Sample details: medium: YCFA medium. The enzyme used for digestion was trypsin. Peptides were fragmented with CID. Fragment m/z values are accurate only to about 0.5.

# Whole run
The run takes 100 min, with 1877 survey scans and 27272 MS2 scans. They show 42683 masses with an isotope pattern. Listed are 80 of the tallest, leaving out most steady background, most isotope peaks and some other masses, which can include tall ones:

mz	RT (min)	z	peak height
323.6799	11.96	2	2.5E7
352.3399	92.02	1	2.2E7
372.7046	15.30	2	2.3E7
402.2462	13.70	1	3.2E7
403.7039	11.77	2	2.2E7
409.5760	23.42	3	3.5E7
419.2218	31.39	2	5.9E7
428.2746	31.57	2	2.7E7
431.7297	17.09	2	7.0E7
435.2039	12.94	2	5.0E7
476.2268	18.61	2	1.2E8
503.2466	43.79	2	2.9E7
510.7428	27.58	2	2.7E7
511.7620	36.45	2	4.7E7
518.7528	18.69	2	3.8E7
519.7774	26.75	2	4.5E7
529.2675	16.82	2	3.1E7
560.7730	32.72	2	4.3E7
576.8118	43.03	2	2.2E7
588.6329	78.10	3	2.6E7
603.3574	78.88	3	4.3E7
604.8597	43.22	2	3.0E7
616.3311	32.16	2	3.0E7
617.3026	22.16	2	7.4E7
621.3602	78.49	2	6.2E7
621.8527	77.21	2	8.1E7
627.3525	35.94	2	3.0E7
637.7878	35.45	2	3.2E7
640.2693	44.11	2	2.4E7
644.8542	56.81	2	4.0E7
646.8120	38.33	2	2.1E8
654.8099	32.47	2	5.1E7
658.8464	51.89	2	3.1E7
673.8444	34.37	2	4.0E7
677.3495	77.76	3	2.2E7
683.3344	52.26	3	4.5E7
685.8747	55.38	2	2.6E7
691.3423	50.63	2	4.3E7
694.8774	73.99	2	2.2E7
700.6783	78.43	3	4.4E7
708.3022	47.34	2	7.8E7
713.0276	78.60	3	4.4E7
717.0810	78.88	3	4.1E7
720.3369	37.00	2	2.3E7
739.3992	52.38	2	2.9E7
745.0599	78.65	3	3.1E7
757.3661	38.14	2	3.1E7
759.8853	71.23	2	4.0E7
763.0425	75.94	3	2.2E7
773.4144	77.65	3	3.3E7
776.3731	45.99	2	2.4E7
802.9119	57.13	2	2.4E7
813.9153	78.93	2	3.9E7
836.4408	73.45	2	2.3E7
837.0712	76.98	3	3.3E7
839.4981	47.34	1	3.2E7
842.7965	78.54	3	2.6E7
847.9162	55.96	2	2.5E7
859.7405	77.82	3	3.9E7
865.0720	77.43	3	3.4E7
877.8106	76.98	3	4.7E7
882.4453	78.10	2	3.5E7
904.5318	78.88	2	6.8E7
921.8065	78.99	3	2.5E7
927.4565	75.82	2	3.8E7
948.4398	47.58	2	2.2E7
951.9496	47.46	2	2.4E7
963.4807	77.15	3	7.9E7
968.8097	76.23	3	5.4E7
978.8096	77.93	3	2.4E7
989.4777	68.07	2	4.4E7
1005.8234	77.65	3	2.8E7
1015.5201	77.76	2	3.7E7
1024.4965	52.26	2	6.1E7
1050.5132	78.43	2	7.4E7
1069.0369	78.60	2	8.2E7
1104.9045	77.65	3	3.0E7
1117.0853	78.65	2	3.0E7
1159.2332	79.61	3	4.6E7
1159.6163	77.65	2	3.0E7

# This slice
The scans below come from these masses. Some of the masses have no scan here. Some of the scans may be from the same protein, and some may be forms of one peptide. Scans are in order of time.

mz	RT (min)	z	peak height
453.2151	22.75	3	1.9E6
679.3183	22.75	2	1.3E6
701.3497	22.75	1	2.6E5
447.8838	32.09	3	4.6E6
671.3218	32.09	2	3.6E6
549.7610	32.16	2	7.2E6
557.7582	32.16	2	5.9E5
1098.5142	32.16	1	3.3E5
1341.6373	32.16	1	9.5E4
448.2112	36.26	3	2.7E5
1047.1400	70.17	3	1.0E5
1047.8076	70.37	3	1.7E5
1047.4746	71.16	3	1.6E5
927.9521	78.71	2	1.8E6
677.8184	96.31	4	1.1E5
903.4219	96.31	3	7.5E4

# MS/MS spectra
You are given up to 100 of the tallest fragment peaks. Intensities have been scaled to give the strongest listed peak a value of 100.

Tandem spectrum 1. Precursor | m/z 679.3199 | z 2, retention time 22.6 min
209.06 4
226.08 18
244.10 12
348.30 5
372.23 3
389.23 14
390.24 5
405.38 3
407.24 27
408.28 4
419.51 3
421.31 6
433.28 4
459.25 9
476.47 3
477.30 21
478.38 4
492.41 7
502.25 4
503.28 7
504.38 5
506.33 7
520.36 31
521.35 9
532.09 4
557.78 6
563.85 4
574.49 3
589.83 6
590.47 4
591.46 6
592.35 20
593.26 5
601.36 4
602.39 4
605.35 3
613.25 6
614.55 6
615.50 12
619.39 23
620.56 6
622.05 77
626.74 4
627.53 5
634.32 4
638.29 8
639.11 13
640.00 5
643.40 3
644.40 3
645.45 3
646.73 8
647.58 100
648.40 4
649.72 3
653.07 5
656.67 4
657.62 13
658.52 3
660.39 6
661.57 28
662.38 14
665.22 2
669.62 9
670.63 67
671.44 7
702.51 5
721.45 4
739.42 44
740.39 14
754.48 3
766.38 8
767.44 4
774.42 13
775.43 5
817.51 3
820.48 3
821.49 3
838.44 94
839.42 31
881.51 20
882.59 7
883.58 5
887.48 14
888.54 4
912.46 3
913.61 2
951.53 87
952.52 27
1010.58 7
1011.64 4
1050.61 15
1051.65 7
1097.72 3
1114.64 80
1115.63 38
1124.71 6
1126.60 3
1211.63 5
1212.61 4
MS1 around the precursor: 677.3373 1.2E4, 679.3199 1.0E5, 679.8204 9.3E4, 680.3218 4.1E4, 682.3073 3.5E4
Explained peaks: y7 at 838.44, y8 at 951.53, y9 at 1114.64, y10(2+) at 622.05, p-H2O(2+) at 670.63, y6 at 739.42, y9+i at 1115.63, b4 at 520.36, y7+i at 839.42, y8+i at 952.52, b3 at 407.24, b5 at 619.39, y4 at 477.30, y5 at 592.35, b7 at 881.51, b2-H2O at 226.08, b3-H2O at 389.23, y6+i at 740.39, b2 at 244.10, y4-H2O at 459.25, b4+i at 521.35, b6 at 766.38, b8 at 1010.58, b7+i at 882.59, b4-NH3 at 503.28, a4 at 492.41, b9 at 1124.71, a5 at 591.46, b5+i at 620.56, y3 at 348.30, b10 at 1211.63, y5+i at 593.26, b4-H2O at 502.25, b5-H2O at 601.36, b3+i at 408.28, b10+i at 1212.61, y4+i at 478.38, b8+i at 1011.64, b6+i at 767.44, y6-H2O at 721.45, y7-NH3 at 821.49, y7-H2O at 820.48
Best hit: DKYIVM[Oxidation]DENSK, 99%

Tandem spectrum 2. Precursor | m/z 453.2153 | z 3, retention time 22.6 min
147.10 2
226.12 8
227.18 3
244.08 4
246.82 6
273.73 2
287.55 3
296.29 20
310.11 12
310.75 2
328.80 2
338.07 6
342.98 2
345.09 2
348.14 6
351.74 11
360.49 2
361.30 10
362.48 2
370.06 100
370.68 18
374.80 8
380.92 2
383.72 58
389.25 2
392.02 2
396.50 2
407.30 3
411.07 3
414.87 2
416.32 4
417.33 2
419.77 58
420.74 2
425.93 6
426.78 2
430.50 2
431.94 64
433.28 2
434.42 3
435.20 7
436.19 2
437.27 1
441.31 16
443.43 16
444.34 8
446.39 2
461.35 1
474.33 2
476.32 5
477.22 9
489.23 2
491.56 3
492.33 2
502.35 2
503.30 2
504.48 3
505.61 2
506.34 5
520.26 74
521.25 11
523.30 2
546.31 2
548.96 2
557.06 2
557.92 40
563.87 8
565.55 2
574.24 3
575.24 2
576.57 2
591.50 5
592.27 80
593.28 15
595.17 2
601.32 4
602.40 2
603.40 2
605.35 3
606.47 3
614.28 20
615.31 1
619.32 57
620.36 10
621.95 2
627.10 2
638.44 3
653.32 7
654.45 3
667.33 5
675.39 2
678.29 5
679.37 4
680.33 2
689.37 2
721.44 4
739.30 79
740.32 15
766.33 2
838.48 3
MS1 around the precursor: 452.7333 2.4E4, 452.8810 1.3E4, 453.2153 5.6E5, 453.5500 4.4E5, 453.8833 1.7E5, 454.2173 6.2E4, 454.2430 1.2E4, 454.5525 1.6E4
The same neutral mass as scan 1, at another charge and at about the same time. Shared peaks include that scan's b2, b4, b5, b6, y3, y4, y5 and y6.
Explained peaks: y6(2+) at 370.06, y5 at 592.27, y6 at 739.30, b4 at 520.26, y7(2+) at 419.77, b6(2+) at 383.72, b5 at 619.32, y9(2+) at 557.92, b7(2+) at 441.31, y6+i at 740.32, y5+i at 593.28, b5(2+) at 310.11, b4+i at 521.25, y6-H2O(2+) at 361.30, b5+i at 620.36, y4 at 477.22, b6-H2O(2+) at 374.80, b2-H2O at 226.12, y3 at 348.14, y8(2+) at 476.32, b2 at 244.08, b6 at 766.33
Best hit: DKYIVM[Oxidation]DENSK, 99%

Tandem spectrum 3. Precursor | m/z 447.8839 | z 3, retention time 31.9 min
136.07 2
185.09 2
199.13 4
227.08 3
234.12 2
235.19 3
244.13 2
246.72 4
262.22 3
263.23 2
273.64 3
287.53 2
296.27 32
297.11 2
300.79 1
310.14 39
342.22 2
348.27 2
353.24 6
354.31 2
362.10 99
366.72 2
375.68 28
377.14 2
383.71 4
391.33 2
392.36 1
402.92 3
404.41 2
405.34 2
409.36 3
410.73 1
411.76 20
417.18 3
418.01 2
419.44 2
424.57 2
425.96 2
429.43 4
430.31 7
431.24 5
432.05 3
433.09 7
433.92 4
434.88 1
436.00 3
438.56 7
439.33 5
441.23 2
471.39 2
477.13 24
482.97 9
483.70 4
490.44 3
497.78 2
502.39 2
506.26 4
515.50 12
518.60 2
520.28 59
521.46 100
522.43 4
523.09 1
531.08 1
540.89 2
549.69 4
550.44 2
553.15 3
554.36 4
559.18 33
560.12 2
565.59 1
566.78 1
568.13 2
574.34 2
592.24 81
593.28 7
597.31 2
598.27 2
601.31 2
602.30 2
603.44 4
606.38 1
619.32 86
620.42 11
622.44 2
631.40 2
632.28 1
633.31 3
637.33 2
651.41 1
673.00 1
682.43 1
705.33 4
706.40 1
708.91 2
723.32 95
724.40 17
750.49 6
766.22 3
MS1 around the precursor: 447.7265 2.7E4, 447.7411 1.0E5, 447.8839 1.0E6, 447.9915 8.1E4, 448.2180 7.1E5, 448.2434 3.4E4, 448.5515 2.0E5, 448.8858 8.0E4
Compared with scan 2, the neutral mass is about 15.99 Da lighter. Shared peaks include that scan's b4, b5, b5(2+), y3, y4 and y5. Moved by the same mass, divided by the ion's charge: that scan's b6 to 750.49, b6(2+) to 375.68, y6 to 723.32, y6(2+) to 362.10, y7(2+) to 411.76.
Explained peaks: y6(2+) at 362.10, y6 at 723.32, b5 at 619.32, y5 at 592.24, b4 at 520.28, b5(2+) at 310.14, b6(2+) at 375.68, y4 at 477.13, y7(2+) at 411.76, y6+i at 724.40, b5+i at 620.42, y5+i at 593.28, b6 at 750.49, b2-NH3 at 227.08, b5-H2O at 601.31, b8(2+) at 497.78, y3 at 348.27
Best hit: DKYIVMDENSK, 99%

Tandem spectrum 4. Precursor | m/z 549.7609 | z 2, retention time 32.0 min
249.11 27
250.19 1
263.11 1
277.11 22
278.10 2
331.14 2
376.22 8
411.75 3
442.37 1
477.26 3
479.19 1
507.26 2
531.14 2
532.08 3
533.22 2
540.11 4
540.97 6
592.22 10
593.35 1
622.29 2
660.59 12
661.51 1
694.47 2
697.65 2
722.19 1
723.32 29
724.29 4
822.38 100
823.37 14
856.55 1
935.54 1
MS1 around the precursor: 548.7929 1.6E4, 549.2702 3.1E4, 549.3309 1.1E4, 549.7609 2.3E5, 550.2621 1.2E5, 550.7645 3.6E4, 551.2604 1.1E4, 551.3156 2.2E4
Compared with scan 3, this peptide measures about 243.12 Da lighter. Recurring here: that scan's y4, y5, y6 and y7(2+). Shifted by that mass: that scan's b4 to 277.11 (b2 here), b5 to 376.22 (b3 here), b6 to 507.26 (b4 here).
Explained peaks: y7 at 822.38, y6 at 723.32, a2 at 249.11, b2 at 277.11, y7+i at 823.37, y5 at 592.22, b3 at 376.22, p-H2O(2+) at 540.97, y6+i at 724.29, y7(2+) at 411.75, y4 at 477.26, b4 at 507.26, b5 at 622.29, y5+i at 593.35
Best hit: YIVMDENSK, 99%

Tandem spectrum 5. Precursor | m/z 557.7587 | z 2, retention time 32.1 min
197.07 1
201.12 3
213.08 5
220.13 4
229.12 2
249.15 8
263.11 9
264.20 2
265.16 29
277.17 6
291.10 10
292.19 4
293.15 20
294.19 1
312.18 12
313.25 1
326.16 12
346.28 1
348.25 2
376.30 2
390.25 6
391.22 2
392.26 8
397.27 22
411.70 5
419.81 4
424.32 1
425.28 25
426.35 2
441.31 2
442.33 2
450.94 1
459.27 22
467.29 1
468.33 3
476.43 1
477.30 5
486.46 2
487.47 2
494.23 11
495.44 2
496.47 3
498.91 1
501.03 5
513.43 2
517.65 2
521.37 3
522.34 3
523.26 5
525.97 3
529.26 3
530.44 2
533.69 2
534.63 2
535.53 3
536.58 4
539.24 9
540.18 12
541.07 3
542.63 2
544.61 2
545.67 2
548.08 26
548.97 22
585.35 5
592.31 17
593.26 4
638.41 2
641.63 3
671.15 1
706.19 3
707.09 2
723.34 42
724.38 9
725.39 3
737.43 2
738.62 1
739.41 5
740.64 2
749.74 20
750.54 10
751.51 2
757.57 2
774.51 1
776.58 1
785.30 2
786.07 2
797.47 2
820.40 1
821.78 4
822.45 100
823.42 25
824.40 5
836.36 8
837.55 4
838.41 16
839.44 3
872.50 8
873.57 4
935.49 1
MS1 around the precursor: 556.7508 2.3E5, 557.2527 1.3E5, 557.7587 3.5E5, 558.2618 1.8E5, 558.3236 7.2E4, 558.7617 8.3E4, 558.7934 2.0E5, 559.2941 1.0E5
Relative to scan 4, this peptide measures about 16.00 Da heavier. Shared peaks include that scan's b2, y4 and y5. Moved by the same mass: that scan's b4 to 523.26, b5 to 638.41, y7 to 838.41.
Explained peaks: y4-H2O at 459.27, y5 at 592.31, y7 at 838.41, a2 at 249.15, b2 at 277.17, b4 at 523.26, y4 at 477.30, y5+i at 593.26, y7+i at 839.44, b5 at 638.41
Best hit: YIVM[Oxidation]DENSK, 98%

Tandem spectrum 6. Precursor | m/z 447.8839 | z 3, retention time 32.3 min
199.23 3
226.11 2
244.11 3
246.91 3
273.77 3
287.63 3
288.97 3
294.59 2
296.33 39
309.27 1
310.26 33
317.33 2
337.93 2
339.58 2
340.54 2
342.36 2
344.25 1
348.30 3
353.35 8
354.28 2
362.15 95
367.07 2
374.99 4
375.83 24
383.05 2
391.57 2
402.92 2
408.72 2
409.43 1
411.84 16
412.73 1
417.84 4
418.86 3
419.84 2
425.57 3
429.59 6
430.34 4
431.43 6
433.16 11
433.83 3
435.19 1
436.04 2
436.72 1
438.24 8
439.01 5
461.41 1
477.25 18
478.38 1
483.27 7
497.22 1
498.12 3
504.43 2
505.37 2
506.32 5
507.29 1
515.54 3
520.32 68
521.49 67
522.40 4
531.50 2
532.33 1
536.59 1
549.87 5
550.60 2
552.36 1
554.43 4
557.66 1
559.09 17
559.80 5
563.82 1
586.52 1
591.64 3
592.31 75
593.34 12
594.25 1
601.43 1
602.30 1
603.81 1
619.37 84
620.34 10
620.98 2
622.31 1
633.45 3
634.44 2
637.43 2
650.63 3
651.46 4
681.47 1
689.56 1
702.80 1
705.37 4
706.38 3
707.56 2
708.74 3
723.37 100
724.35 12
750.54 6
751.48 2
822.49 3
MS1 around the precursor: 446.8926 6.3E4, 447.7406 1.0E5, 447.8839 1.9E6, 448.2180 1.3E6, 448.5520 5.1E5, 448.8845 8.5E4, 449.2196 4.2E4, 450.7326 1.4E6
Same precursor as scan 3 and at about the same time. Shared peaks include that scan's b6, b6(2+), y3, y4, y5, y6, y6(2+) and y7(2+).
Explained peaks: y6 at 723.37, y6(2+) at 362.15, b5 at 619.37, y5 at 592.31, b4 at 520.32, b5(2+) at 310.26, b6(2+) at 375.83, y4 at 477.25, y7(2+) at 411.84, y6+i at 724.35, y5+i at 593.34, b7(2+) at 433.16, b5+i at 620.34, y6-H2O(2+) at 353.35, b6 at 750.54, y9(2+) at 549.87, y7 at 822.49, y3 at 348.30, b2 at 244.11, b6+i at 751.48, y4+i at 478.38
Best hit: DKYIVMDENSK, 99%

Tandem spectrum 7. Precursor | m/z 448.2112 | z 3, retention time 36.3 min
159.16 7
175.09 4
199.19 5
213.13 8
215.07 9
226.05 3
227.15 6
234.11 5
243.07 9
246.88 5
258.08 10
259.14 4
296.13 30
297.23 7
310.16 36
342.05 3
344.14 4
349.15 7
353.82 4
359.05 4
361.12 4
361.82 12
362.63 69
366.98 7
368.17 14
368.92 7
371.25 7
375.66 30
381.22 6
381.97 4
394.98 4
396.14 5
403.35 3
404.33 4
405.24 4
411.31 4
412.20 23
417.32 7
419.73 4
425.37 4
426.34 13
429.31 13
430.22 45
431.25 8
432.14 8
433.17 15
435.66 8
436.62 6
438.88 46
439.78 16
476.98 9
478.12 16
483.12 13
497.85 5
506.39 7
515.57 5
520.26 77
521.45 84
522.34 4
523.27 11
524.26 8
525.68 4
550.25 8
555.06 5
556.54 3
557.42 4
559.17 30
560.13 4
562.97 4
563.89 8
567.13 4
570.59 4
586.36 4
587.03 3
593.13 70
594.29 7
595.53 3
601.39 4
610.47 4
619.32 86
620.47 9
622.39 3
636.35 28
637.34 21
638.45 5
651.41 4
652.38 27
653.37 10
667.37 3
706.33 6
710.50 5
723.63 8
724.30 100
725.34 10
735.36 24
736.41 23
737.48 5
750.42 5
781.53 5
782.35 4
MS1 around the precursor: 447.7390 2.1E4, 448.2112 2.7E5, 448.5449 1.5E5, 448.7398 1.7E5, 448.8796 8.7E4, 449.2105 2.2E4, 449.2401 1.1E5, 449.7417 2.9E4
Compared with scan 3, the neutral mass is about 0.98 Da heavier. The peaks in common include that scan's b4, b5, b5(2+), b6, b6(2+) and y7(2+).
Explained peaks: y6 at 724.30, b5 at 619.32, b4 at 520.26, y5 at 593.13, y6(2+) at 362.63, b5(2+) at 310.16, b6(2+) at 375.66, y7(2+) at 412.20, y4 at 478.12, b7(2+) at 433.17, y6+i at 725.34, b5+i at 620.47, y5+i at 594.29, y3 at 349.15, b6 at 750.42, y2 at 234.11, b2-H2O at 226.05
Best hit: DKYIVMDEN[Deamidated]SK, 99%

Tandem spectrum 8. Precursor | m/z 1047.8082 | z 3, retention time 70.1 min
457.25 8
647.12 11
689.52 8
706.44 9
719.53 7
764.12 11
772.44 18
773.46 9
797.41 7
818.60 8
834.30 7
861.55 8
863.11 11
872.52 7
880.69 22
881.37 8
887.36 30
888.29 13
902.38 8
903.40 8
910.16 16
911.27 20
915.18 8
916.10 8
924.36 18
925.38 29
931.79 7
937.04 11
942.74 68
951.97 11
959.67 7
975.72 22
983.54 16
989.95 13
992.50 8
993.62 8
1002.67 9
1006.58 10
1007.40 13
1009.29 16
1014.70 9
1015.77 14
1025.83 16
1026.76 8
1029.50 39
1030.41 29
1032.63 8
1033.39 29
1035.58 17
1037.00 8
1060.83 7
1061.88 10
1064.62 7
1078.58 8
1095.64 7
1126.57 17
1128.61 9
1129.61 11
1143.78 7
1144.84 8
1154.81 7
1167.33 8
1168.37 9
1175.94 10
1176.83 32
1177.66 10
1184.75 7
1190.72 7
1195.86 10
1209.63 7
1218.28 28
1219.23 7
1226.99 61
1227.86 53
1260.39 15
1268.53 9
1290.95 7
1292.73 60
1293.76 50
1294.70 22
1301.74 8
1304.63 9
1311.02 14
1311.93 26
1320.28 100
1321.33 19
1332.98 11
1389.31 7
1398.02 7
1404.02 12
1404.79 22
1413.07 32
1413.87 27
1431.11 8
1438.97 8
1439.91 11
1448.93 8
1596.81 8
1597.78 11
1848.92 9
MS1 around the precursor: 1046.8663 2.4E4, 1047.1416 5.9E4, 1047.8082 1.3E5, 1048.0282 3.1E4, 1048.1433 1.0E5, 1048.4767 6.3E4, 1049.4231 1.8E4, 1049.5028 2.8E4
Explained peaks: y22(2+) at 1320.28, y23(3+) at 942.74, y21(2+) at 1226.99, y11 at 1292.73, y11+i at 1293.76, y20(2+) at 1176.83, y23(2+) at 1413.07, y15(2+) at 887.36, b15(2+) at 925.38, y17(2+) at 1033.39, y24(3+) at 975.72, y22(3+) at 880.69, y13(2+) at 772.44, y25(3+) at 1009.29, b13 at 1597.78, y18(2+) at 1061.88, b15 at 1848.92, y21(3+) at 818.60, b7-H2O at 872.52, y9 at 1064.62, y7 at 834.30, b20-H2O(2+) at 1209.63
Best hit: DTVWWTTEGYKN[Deamidated]DNHPMTEETWATVK isolated at M+1, 55%; or DTVWWTTEGYKNDNHPMTEETWATVK isolated at M+2, 25%; or DTVWWTTEGYKNDN[Deamidated]HPMTEETWATVK isolated at M+1, 15%
The extra dalton could be deamidation or an isotope peak.

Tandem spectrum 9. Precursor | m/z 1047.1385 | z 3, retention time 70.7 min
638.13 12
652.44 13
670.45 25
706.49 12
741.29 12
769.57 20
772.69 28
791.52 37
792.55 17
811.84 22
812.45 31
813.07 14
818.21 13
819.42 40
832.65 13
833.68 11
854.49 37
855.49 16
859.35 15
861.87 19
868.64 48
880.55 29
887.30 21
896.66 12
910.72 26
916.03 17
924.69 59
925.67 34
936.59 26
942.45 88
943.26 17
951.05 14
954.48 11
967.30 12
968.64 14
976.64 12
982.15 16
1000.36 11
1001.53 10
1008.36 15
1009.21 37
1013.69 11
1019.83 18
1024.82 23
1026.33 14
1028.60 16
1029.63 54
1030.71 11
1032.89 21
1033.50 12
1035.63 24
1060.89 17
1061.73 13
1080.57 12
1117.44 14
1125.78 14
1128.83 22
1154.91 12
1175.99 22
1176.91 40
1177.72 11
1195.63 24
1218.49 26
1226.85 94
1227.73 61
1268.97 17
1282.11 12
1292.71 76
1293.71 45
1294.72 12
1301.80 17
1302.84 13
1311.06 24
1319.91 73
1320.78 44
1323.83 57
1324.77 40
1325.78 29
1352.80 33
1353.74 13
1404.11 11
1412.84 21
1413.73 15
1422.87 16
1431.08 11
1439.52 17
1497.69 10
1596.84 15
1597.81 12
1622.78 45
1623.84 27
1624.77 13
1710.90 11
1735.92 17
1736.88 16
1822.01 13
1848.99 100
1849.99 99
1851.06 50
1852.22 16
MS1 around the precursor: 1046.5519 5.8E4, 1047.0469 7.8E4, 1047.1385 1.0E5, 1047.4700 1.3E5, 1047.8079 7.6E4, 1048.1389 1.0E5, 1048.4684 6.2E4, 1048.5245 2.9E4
Explained peaks: y21(2+) at 1226.85, y11 at 1292.71, y22(2+) at 1319.91, b15(2+) at 924.69, b17-H2O(2+) at 1029.63, y11+i at 1293.71, y25(3+) at 1009.21, b22-H2O(2+) at 1352.80, b20(3+) at 812.45, y13(2+) at 772.69, y10 at 1195.63, y20(2+) at 1175.99, y23(2+) at 1412.84, y18(2+) at 1060.89, b13 at 1596.84, y19(2+) at 1125.78, y16(2+) at 951.05, b13+i at 1597.81, b12(2+) at 741.29, b14 at 1710.90
Best hit: DTVWWTTEGYKNDNHPMTEETWATVK, 99%

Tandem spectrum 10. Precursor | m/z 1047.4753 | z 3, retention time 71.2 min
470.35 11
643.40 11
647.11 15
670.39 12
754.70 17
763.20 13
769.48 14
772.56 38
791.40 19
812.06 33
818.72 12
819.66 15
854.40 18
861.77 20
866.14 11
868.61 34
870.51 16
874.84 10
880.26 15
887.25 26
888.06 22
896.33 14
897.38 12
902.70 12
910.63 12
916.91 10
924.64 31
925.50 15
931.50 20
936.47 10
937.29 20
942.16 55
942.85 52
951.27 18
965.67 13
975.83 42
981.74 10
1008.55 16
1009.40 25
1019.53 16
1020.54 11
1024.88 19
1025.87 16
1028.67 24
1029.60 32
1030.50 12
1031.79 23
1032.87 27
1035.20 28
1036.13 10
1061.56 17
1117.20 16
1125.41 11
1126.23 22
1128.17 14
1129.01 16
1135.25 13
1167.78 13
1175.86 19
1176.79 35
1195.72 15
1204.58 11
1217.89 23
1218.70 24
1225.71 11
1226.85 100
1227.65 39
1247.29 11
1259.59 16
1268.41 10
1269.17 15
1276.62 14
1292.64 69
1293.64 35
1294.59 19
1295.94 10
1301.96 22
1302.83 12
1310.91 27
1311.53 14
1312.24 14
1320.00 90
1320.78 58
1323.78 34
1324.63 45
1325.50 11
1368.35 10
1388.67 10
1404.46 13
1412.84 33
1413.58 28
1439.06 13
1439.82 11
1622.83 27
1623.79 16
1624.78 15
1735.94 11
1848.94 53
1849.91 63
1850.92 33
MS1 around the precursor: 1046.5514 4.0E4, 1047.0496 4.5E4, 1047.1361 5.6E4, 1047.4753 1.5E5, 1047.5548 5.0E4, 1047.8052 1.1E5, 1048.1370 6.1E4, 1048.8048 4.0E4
Explained peaks: y21(2+) at 1226.85, y22(2+) at 1320.00, y11 at 1292.64, b15+i at 1849.91, b15 at 1848.94, y24(3+) at 975.83, y13(2+) at 772.56, y11+i at 1293.64, y20(2+) at 1176.79, b15(2+) at 924.64, y23(2+) at 1413.58, y17(2+) at 1032.87, y15(2+) at 887.25, y25(3+) at 1009.40, y19(2+) at 1126.23, y18(2+) at 1061.56, b8 at 1019.53, y10 at 1195.72, b21(2+) at 1269.17, b5-H2O at 670.39, b8+i at 1020.54
Best hit: DTVWWTTEGYKN[Deamidated]DNHPMTEETWATVK, 35%; or DTVWWTTEGYKNDNHPMTEETWATVK isolated at M+1, 30%; or DTVWWTTEGYKNDN[Deamidated]HPMTEETWATVK, 25%
The extra dalton could be deamidation or an isotope peak.

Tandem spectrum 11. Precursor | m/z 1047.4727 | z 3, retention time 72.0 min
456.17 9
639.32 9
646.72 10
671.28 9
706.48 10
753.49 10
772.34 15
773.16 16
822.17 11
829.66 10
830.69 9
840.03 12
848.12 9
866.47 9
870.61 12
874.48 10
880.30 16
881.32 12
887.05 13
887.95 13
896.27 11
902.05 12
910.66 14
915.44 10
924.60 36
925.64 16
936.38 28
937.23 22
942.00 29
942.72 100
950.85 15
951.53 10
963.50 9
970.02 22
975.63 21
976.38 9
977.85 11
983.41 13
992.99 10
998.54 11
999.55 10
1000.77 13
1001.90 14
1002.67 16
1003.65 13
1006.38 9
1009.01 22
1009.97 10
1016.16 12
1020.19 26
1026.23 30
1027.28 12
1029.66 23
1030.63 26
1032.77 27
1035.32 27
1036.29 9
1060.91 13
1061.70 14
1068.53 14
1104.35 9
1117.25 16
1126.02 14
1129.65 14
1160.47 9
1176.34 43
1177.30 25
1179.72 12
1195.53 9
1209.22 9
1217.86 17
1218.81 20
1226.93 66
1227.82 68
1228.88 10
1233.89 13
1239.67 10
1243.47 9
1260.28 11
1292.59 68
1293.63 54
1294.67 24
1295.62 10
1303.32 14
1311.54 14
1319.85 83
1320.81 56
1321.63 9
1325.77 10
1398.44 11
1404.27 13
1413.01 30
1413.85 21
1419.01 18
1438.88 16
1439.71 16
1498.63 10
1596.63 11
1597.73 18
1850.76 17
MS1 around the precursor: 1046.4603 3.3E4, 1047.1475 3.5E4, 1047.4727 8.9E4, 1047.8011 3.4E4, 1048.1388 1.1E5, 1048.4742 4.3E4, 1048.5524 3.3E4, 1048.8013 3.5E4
Against scan 9, the neutral mass is about 1.00 Da heavier. The peaks in common include that scan's y10, y11, y13(2+), y16(2+), y19(2+), y20(2+), y21(2+) and y22(2+).
Explained peaks: y23(3+) at 942.72, y22(2+) at 1319.85, y11 at 1292.59, y21(2+) at 1226.93, y11+i at 1293.63, y20(2+) at 1176.34, b15(2+) at 924.60, b13 at 1597.73, y13(2+) at 772.34, y19(2+) at 1126.02, y18(2+) at 1061.70, b10 at 1239.67, y16(2+) at 951.53, y10 at 1195.53, y8 at 963.50
Best hit: DTVWWTTEGYKN[Deamidated]DNHPMTEETWATVK, 55%; or DTVWWTTEGYKNDN[Deamidated]HPMTEETWATVK, 25%; or DTVWWTTEGYKNDNHPMTEETWATVK isolated at M+1, 10%

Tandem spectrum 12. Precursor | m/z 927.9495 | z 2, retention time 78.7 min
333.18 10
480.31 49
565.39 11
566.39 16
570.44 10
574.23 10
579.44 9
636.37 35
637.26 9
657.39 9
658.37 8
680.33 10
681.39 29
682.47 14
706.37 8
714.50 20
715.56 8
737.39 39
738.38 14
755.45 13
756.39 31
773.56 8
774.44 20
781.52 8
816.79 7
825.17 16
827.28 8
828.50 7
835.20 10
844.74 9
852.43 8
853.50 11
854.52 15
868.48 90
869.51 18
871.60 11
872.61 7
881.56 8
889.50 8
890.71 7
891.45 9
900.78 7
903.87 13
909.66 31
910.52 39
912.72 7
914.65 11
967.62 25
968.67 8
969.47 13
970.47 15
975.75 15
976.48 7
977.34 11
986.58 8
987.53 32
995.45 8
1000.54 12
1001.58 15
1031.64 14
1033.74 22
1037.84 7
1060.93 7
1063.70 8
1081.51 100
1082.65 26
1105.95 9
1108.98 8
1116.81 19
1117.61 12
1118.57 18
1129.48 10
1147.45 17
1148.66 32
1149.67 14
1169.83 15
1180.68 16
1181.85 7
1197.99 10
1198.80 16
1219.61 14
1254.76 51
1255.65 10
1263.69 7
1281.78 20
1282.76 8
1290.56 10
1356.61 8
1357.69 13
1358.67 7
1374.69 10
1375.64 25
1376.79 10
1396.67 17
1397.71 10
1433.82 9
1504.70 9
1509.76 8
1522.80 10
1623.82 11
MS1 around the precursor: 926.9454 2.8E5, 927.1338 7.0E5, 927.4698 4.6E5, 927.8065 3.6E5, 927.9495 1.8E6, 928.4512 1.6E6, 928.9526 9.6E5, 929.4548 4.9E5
Explained peaks: y10 at 1081.51, y8 at 868.48, y4 at 480.31, y7 at 737.39, y6 at 636.37, b9 at 987.53, b7-H2O at 756.39, y10+i at 1082.65, b13 at 1375.64, y9 at 967.62, y12 at 1281.78, b7 at 774.44, b10 at 1118.57, y8+i at 869.51, y13 at 1396.67, y11 at 1180.68, b9-NH3 at 970.47, y7+i at 738.38, b11 at 1219.61, b13-H2O at 1357.69, b9-H2O at 969.47, y14(2+) at 755.45, b15 at 1623.82, b13+i at 1376.79, y13+i at 1397.71, b5 at 574.23, b14 at 1522.80, y3 at 333.18, b6-H2O at 657.39, y5 at 579.44, y6+i at 637.26, b14-H2O at 1504.70, y14 at 1509.76, y9+i at 968.67, y12+i at 1282.76, y11+i at 1181.85, y12-H2O at 1263.69
Best hit: N[Deamidated]TELDTVNVMTGVFTGR, 98%

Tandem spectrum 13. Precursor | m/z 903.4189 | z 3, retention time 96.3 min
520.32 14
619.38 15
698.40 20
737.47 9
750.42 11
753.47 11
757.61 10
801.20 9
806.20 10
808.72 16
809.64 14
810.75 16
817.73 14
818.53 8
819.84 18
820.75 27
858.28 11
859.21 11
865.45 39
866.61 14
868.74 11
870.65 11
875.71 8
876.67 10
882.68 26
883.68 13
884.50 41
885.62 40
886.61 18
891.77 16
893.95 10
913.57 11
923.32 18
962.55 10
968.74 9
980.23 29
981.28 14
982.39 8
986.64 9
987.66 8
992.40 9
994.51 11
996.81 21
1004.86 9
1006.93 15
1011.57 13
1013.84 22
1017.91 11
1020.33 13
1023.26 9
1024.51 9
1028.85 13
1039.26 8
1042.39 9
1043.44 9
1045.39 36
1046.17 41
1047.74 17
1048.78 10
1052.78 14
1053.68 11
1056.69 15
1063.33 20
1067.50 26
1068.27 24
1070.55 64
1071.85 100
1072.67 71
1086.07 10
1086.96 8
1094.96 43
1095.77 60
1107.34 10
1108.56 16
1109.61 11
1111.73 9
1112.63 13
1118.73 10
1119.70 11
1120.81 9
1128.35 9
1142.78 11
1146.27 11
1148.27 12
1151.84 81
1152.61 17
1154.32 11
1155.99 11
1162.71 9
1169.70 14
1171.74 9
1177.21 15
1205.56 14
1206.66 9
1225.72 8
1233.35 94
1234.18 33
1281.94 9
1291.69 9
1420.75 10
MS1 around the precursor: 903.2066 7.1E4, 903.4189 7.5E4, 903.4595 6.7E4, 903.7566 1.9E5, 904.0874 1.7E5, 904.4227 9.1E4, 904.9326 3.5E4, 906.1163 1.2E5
Against scan 3, this peptide measures about 1366.60 Da heavier. The peaks in common include that scan's b4, b5 and b6. Shifted by that mass, divided by the ion's charge: that scan's y6(2+) to 1045.39 (y17(2+) here), y7(2+) to 1094.96 (y18(2+) here).
Explained peaks: y20(2+) at 1233.35, y19(2+) at 1151.84, y8 at 1070.55, y18(2+) at 1094.96, y7 at 884.50, b7 at 865.45, y17(2+) at 1045.39, y16(2+) at 980.23, y6 at 698.40, b14(2+) at 819.84, b9 at 1108.56, b5 at 619.38, b17(2+) at 1056.69, b4 at 520.32, b7+i at 866.61, y9 at 1169.70, b6 at 750.42, b8 at 994.51, y14(2+) at 858.28, b9+i at 1109.61, y12(2+) at 757.61, b18(2+) at 1107.34, b21(2+) at 1281.94, b19(2+) at 1171.74, y13(2+) at 801.20
Best hit: DKYIVMDENSKDTVWWTTEGYK, 99%

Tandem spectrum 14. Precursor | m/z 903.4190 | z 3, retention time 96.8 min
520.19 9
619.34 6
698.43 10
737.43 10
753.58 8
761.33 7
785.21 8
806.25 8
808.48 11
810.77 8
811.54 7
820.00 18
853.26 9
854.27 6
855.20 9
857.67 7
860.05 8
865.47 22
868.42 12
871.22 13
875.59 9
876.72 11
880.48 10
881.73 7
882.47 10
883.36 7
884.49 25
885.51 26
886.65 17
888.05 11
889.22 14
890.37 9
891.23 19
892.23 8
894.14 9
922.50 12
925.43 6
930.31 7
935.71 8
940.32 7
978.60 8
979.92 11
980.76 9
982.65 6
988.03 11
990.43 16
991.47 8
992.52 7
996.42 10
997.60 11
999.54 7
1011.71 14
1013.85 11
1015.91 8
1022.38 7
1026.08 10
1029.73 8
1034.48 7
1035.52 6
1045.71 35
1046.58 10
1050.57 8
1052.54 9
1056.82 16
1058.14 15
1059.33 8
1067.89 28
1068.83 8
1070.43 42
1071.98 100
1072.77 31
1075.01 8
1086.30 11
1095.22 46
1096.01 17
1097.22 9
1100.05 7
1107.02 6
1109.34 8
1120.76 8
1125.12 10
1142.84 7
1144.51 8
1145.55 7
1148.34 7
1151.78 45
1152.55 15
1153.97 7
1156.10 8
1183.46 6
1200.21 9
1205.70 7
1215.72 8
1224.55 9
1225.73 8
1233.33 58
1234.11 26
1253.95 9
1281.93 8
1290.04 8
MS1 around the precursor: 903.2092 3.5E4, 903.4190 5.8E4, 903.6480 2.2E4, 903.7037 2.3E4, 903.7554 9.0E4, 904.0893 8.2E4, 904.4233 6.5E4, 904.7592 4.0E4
Same precursor as scan 13 and at about the same time. The peaks in common include that scan's y6, y7, y8, y16(2+), y17(2+), y18(2+), y19(2+) and y20(2+).
Explained peaks: y20(2+) at 1233.33, y18(2+) at 1095.22, y19(2+) at 1151.78, y8 at 1070.43, y17(2+) at 1045.71, y7 at 884.49, b7 at 865.47, b14(2+) at 820.00, b17(2+) at 1056.82, y15(2+) at 922.50, y16(2+) at 979.92, y6 at 698.43, b4 at 520.19, y8-H2O at 1052.54, b20(2+) at 1200.21, b21(2+) at 1281.93, b5 at 619.34, b18(2+) at 1107.02
Best hit: DKYIVMDENSKDTVWWTTEGYK, 99%

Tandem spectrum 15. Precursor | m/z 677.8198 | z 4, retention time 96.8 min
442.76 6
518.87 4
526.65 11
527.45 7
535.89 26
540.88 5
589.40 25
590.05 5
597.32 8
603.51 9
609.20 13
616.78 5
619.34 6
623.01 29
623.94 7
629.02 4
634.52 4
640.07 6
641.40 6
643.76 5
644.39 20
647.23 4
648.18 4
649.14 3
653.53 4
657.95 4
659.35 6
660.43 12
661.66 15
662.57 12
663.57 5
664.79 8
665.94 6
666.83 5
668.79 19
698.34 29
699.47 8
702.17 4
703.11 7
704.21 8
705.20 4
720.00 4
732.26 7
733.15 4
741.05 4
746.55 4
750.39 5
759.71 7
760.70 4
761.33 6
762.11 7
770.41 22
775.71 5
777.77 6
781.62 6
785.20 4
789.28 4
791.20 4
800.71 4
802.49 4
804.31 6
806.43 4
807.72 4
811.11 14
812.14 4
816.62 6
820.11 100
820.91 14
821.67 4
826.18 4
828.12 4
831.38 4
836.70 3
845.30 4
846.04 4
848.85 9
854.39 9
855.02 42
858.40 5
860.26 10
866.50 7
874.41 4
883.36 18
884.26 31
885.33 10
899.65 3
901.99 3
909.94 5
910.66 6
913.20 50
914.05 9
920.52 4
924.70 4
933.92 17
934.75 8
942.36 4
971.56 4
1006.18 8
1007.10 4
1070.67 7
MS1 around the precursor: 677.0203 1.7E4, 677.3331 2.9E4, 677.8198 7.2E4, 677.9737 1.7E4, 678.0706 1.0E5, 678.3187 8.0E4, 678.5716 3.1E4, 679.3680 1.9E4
Same neutral mass as scan 14, in a different charge state and at about the same time. Shared peaks include that scan's b5, b14(2+), y6 and y7.
Explained peaks: b14(2+) at 820.11, b15(2+) at 913.20, b21(3+) at 855.02, y7 at 884.26, y6 at 698.34, y8(2+) at 535.89, b13(2+) at 770.41, b14-H2O(2+) at 811.11, y7+i at 885.33, y5 at 597.32, y6+i at 699.47, b5 at 619.34, b6 at 750.39
Best hit: DKYIVMDENSKDTVWWTTEGYK, 99%

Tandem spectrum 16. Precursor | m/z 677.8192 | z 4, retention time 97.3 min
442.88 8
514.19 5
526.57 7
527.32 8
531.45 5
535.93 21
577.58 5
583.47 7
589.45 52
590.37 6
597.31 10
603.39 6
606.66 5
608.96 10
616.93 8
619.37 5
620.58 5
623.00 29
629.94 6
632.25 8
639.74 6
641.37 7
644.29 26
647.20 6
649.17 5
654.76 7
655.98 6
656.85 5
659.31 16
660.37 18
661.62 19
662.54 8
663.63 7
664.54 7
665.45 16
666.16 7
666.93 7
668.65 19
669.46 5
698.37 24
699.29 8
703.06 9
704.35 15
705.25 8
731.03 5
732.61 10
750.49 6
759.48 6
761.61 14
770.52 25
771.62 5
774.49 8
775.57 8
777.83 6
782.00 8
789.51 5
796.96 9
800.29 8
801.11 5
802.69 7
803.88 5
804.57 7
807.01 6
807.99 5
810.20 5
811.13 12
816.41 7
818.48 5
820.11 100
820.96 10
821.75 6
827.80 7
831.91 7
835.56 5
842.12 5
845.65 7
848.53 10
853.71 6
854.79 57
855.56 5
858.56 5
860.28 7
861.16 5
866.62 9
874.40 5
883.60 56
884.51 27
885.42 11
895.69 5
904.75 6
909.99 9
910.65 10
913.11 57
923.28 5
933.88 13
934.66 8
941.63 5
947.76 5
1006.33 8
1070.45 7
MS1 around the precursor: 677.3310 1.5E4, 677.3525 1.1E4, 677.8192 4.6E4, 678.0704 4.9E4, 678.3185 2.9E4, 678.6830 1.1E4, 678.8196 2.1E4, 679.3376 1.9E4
The same precursor as scan 15 and at about the same time. Shared peaks include that scan's b6, b13(2+), b14(2+), b15(2+), b21(3+), y5, y6 and y8(2+).
Explained peaks: b14(2+) at 820.11, b21(3+) at 854.79, b15(2+) at 913.11, b13(2+) at 770.52, y6 at 698.37, y8(2+) at 535.93, y5 at 597.31, b16(2+) at 1006.33, y6+i at 699.29, y7(2+) at 442.88, y8 at 1070.45, b6 at 750.49, b5 at 619.37
Best hit: DKYIVMDENSKDTVWWTTEGYK, 99%

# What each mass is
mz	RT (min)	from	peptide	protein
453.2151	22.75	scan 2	DKYIVM[Oxidation]DENSK	pckA
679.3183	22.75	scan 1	DKYIVM[Oxidation]DENSK	pckA
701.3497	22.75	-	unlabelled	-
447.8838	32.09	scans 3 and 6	DKYIVMDENSK	pckA
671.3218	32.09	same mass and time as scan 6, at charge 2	DKYIVMDENSK	pckA
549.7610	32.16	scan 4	YIVMDENSK	pckA
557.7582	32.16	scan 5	YIVM[Oxidation]DENSK	pckA
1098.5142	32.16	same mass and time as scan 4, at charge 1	YIVMDENSK	pckA
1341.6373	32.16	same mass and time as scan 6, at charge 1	DKYIVMDENSK	pckA
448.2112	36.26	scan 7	DKYIVMDEN[Deamidated]SK	pckA
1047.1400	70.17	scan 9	DTVWWTTEGYKNDNHPMTEETWATVK	pckA
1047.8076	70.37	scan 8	DTVWWTTEGYKN[Deamidated]DNHPMTEETWATVK isolated at M+1 (uncertain)	pckA
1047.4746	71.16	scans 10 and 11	DTVWWTTEGYKN[Deamidated]DNHPMTEETWATVK (modification uncertain)	pckA
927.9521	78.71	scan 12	N[Deamidated]TELDTVNVMTGVFTGR	pckA
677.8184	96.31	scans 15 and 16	DKYIVMDENSKDTVWWTTEGYK	pckA
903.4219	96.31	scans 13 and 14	DKYIVMDENSKDTVWWTTEGYK	pckA

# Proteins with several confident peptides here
- Scans 1, 2, 3, 4, 5, 6, 7, 8, 9, 10, 11, 12, 13, 14, 15 and 16: 5 peptides of Phosphoenolpyruvate carboxykinase (ATP) (pckA, A0A1M6AEM9, Butyrivibrio fibrisolvens). These scans cover residues 43-59 and 63-99 of its 537 residues.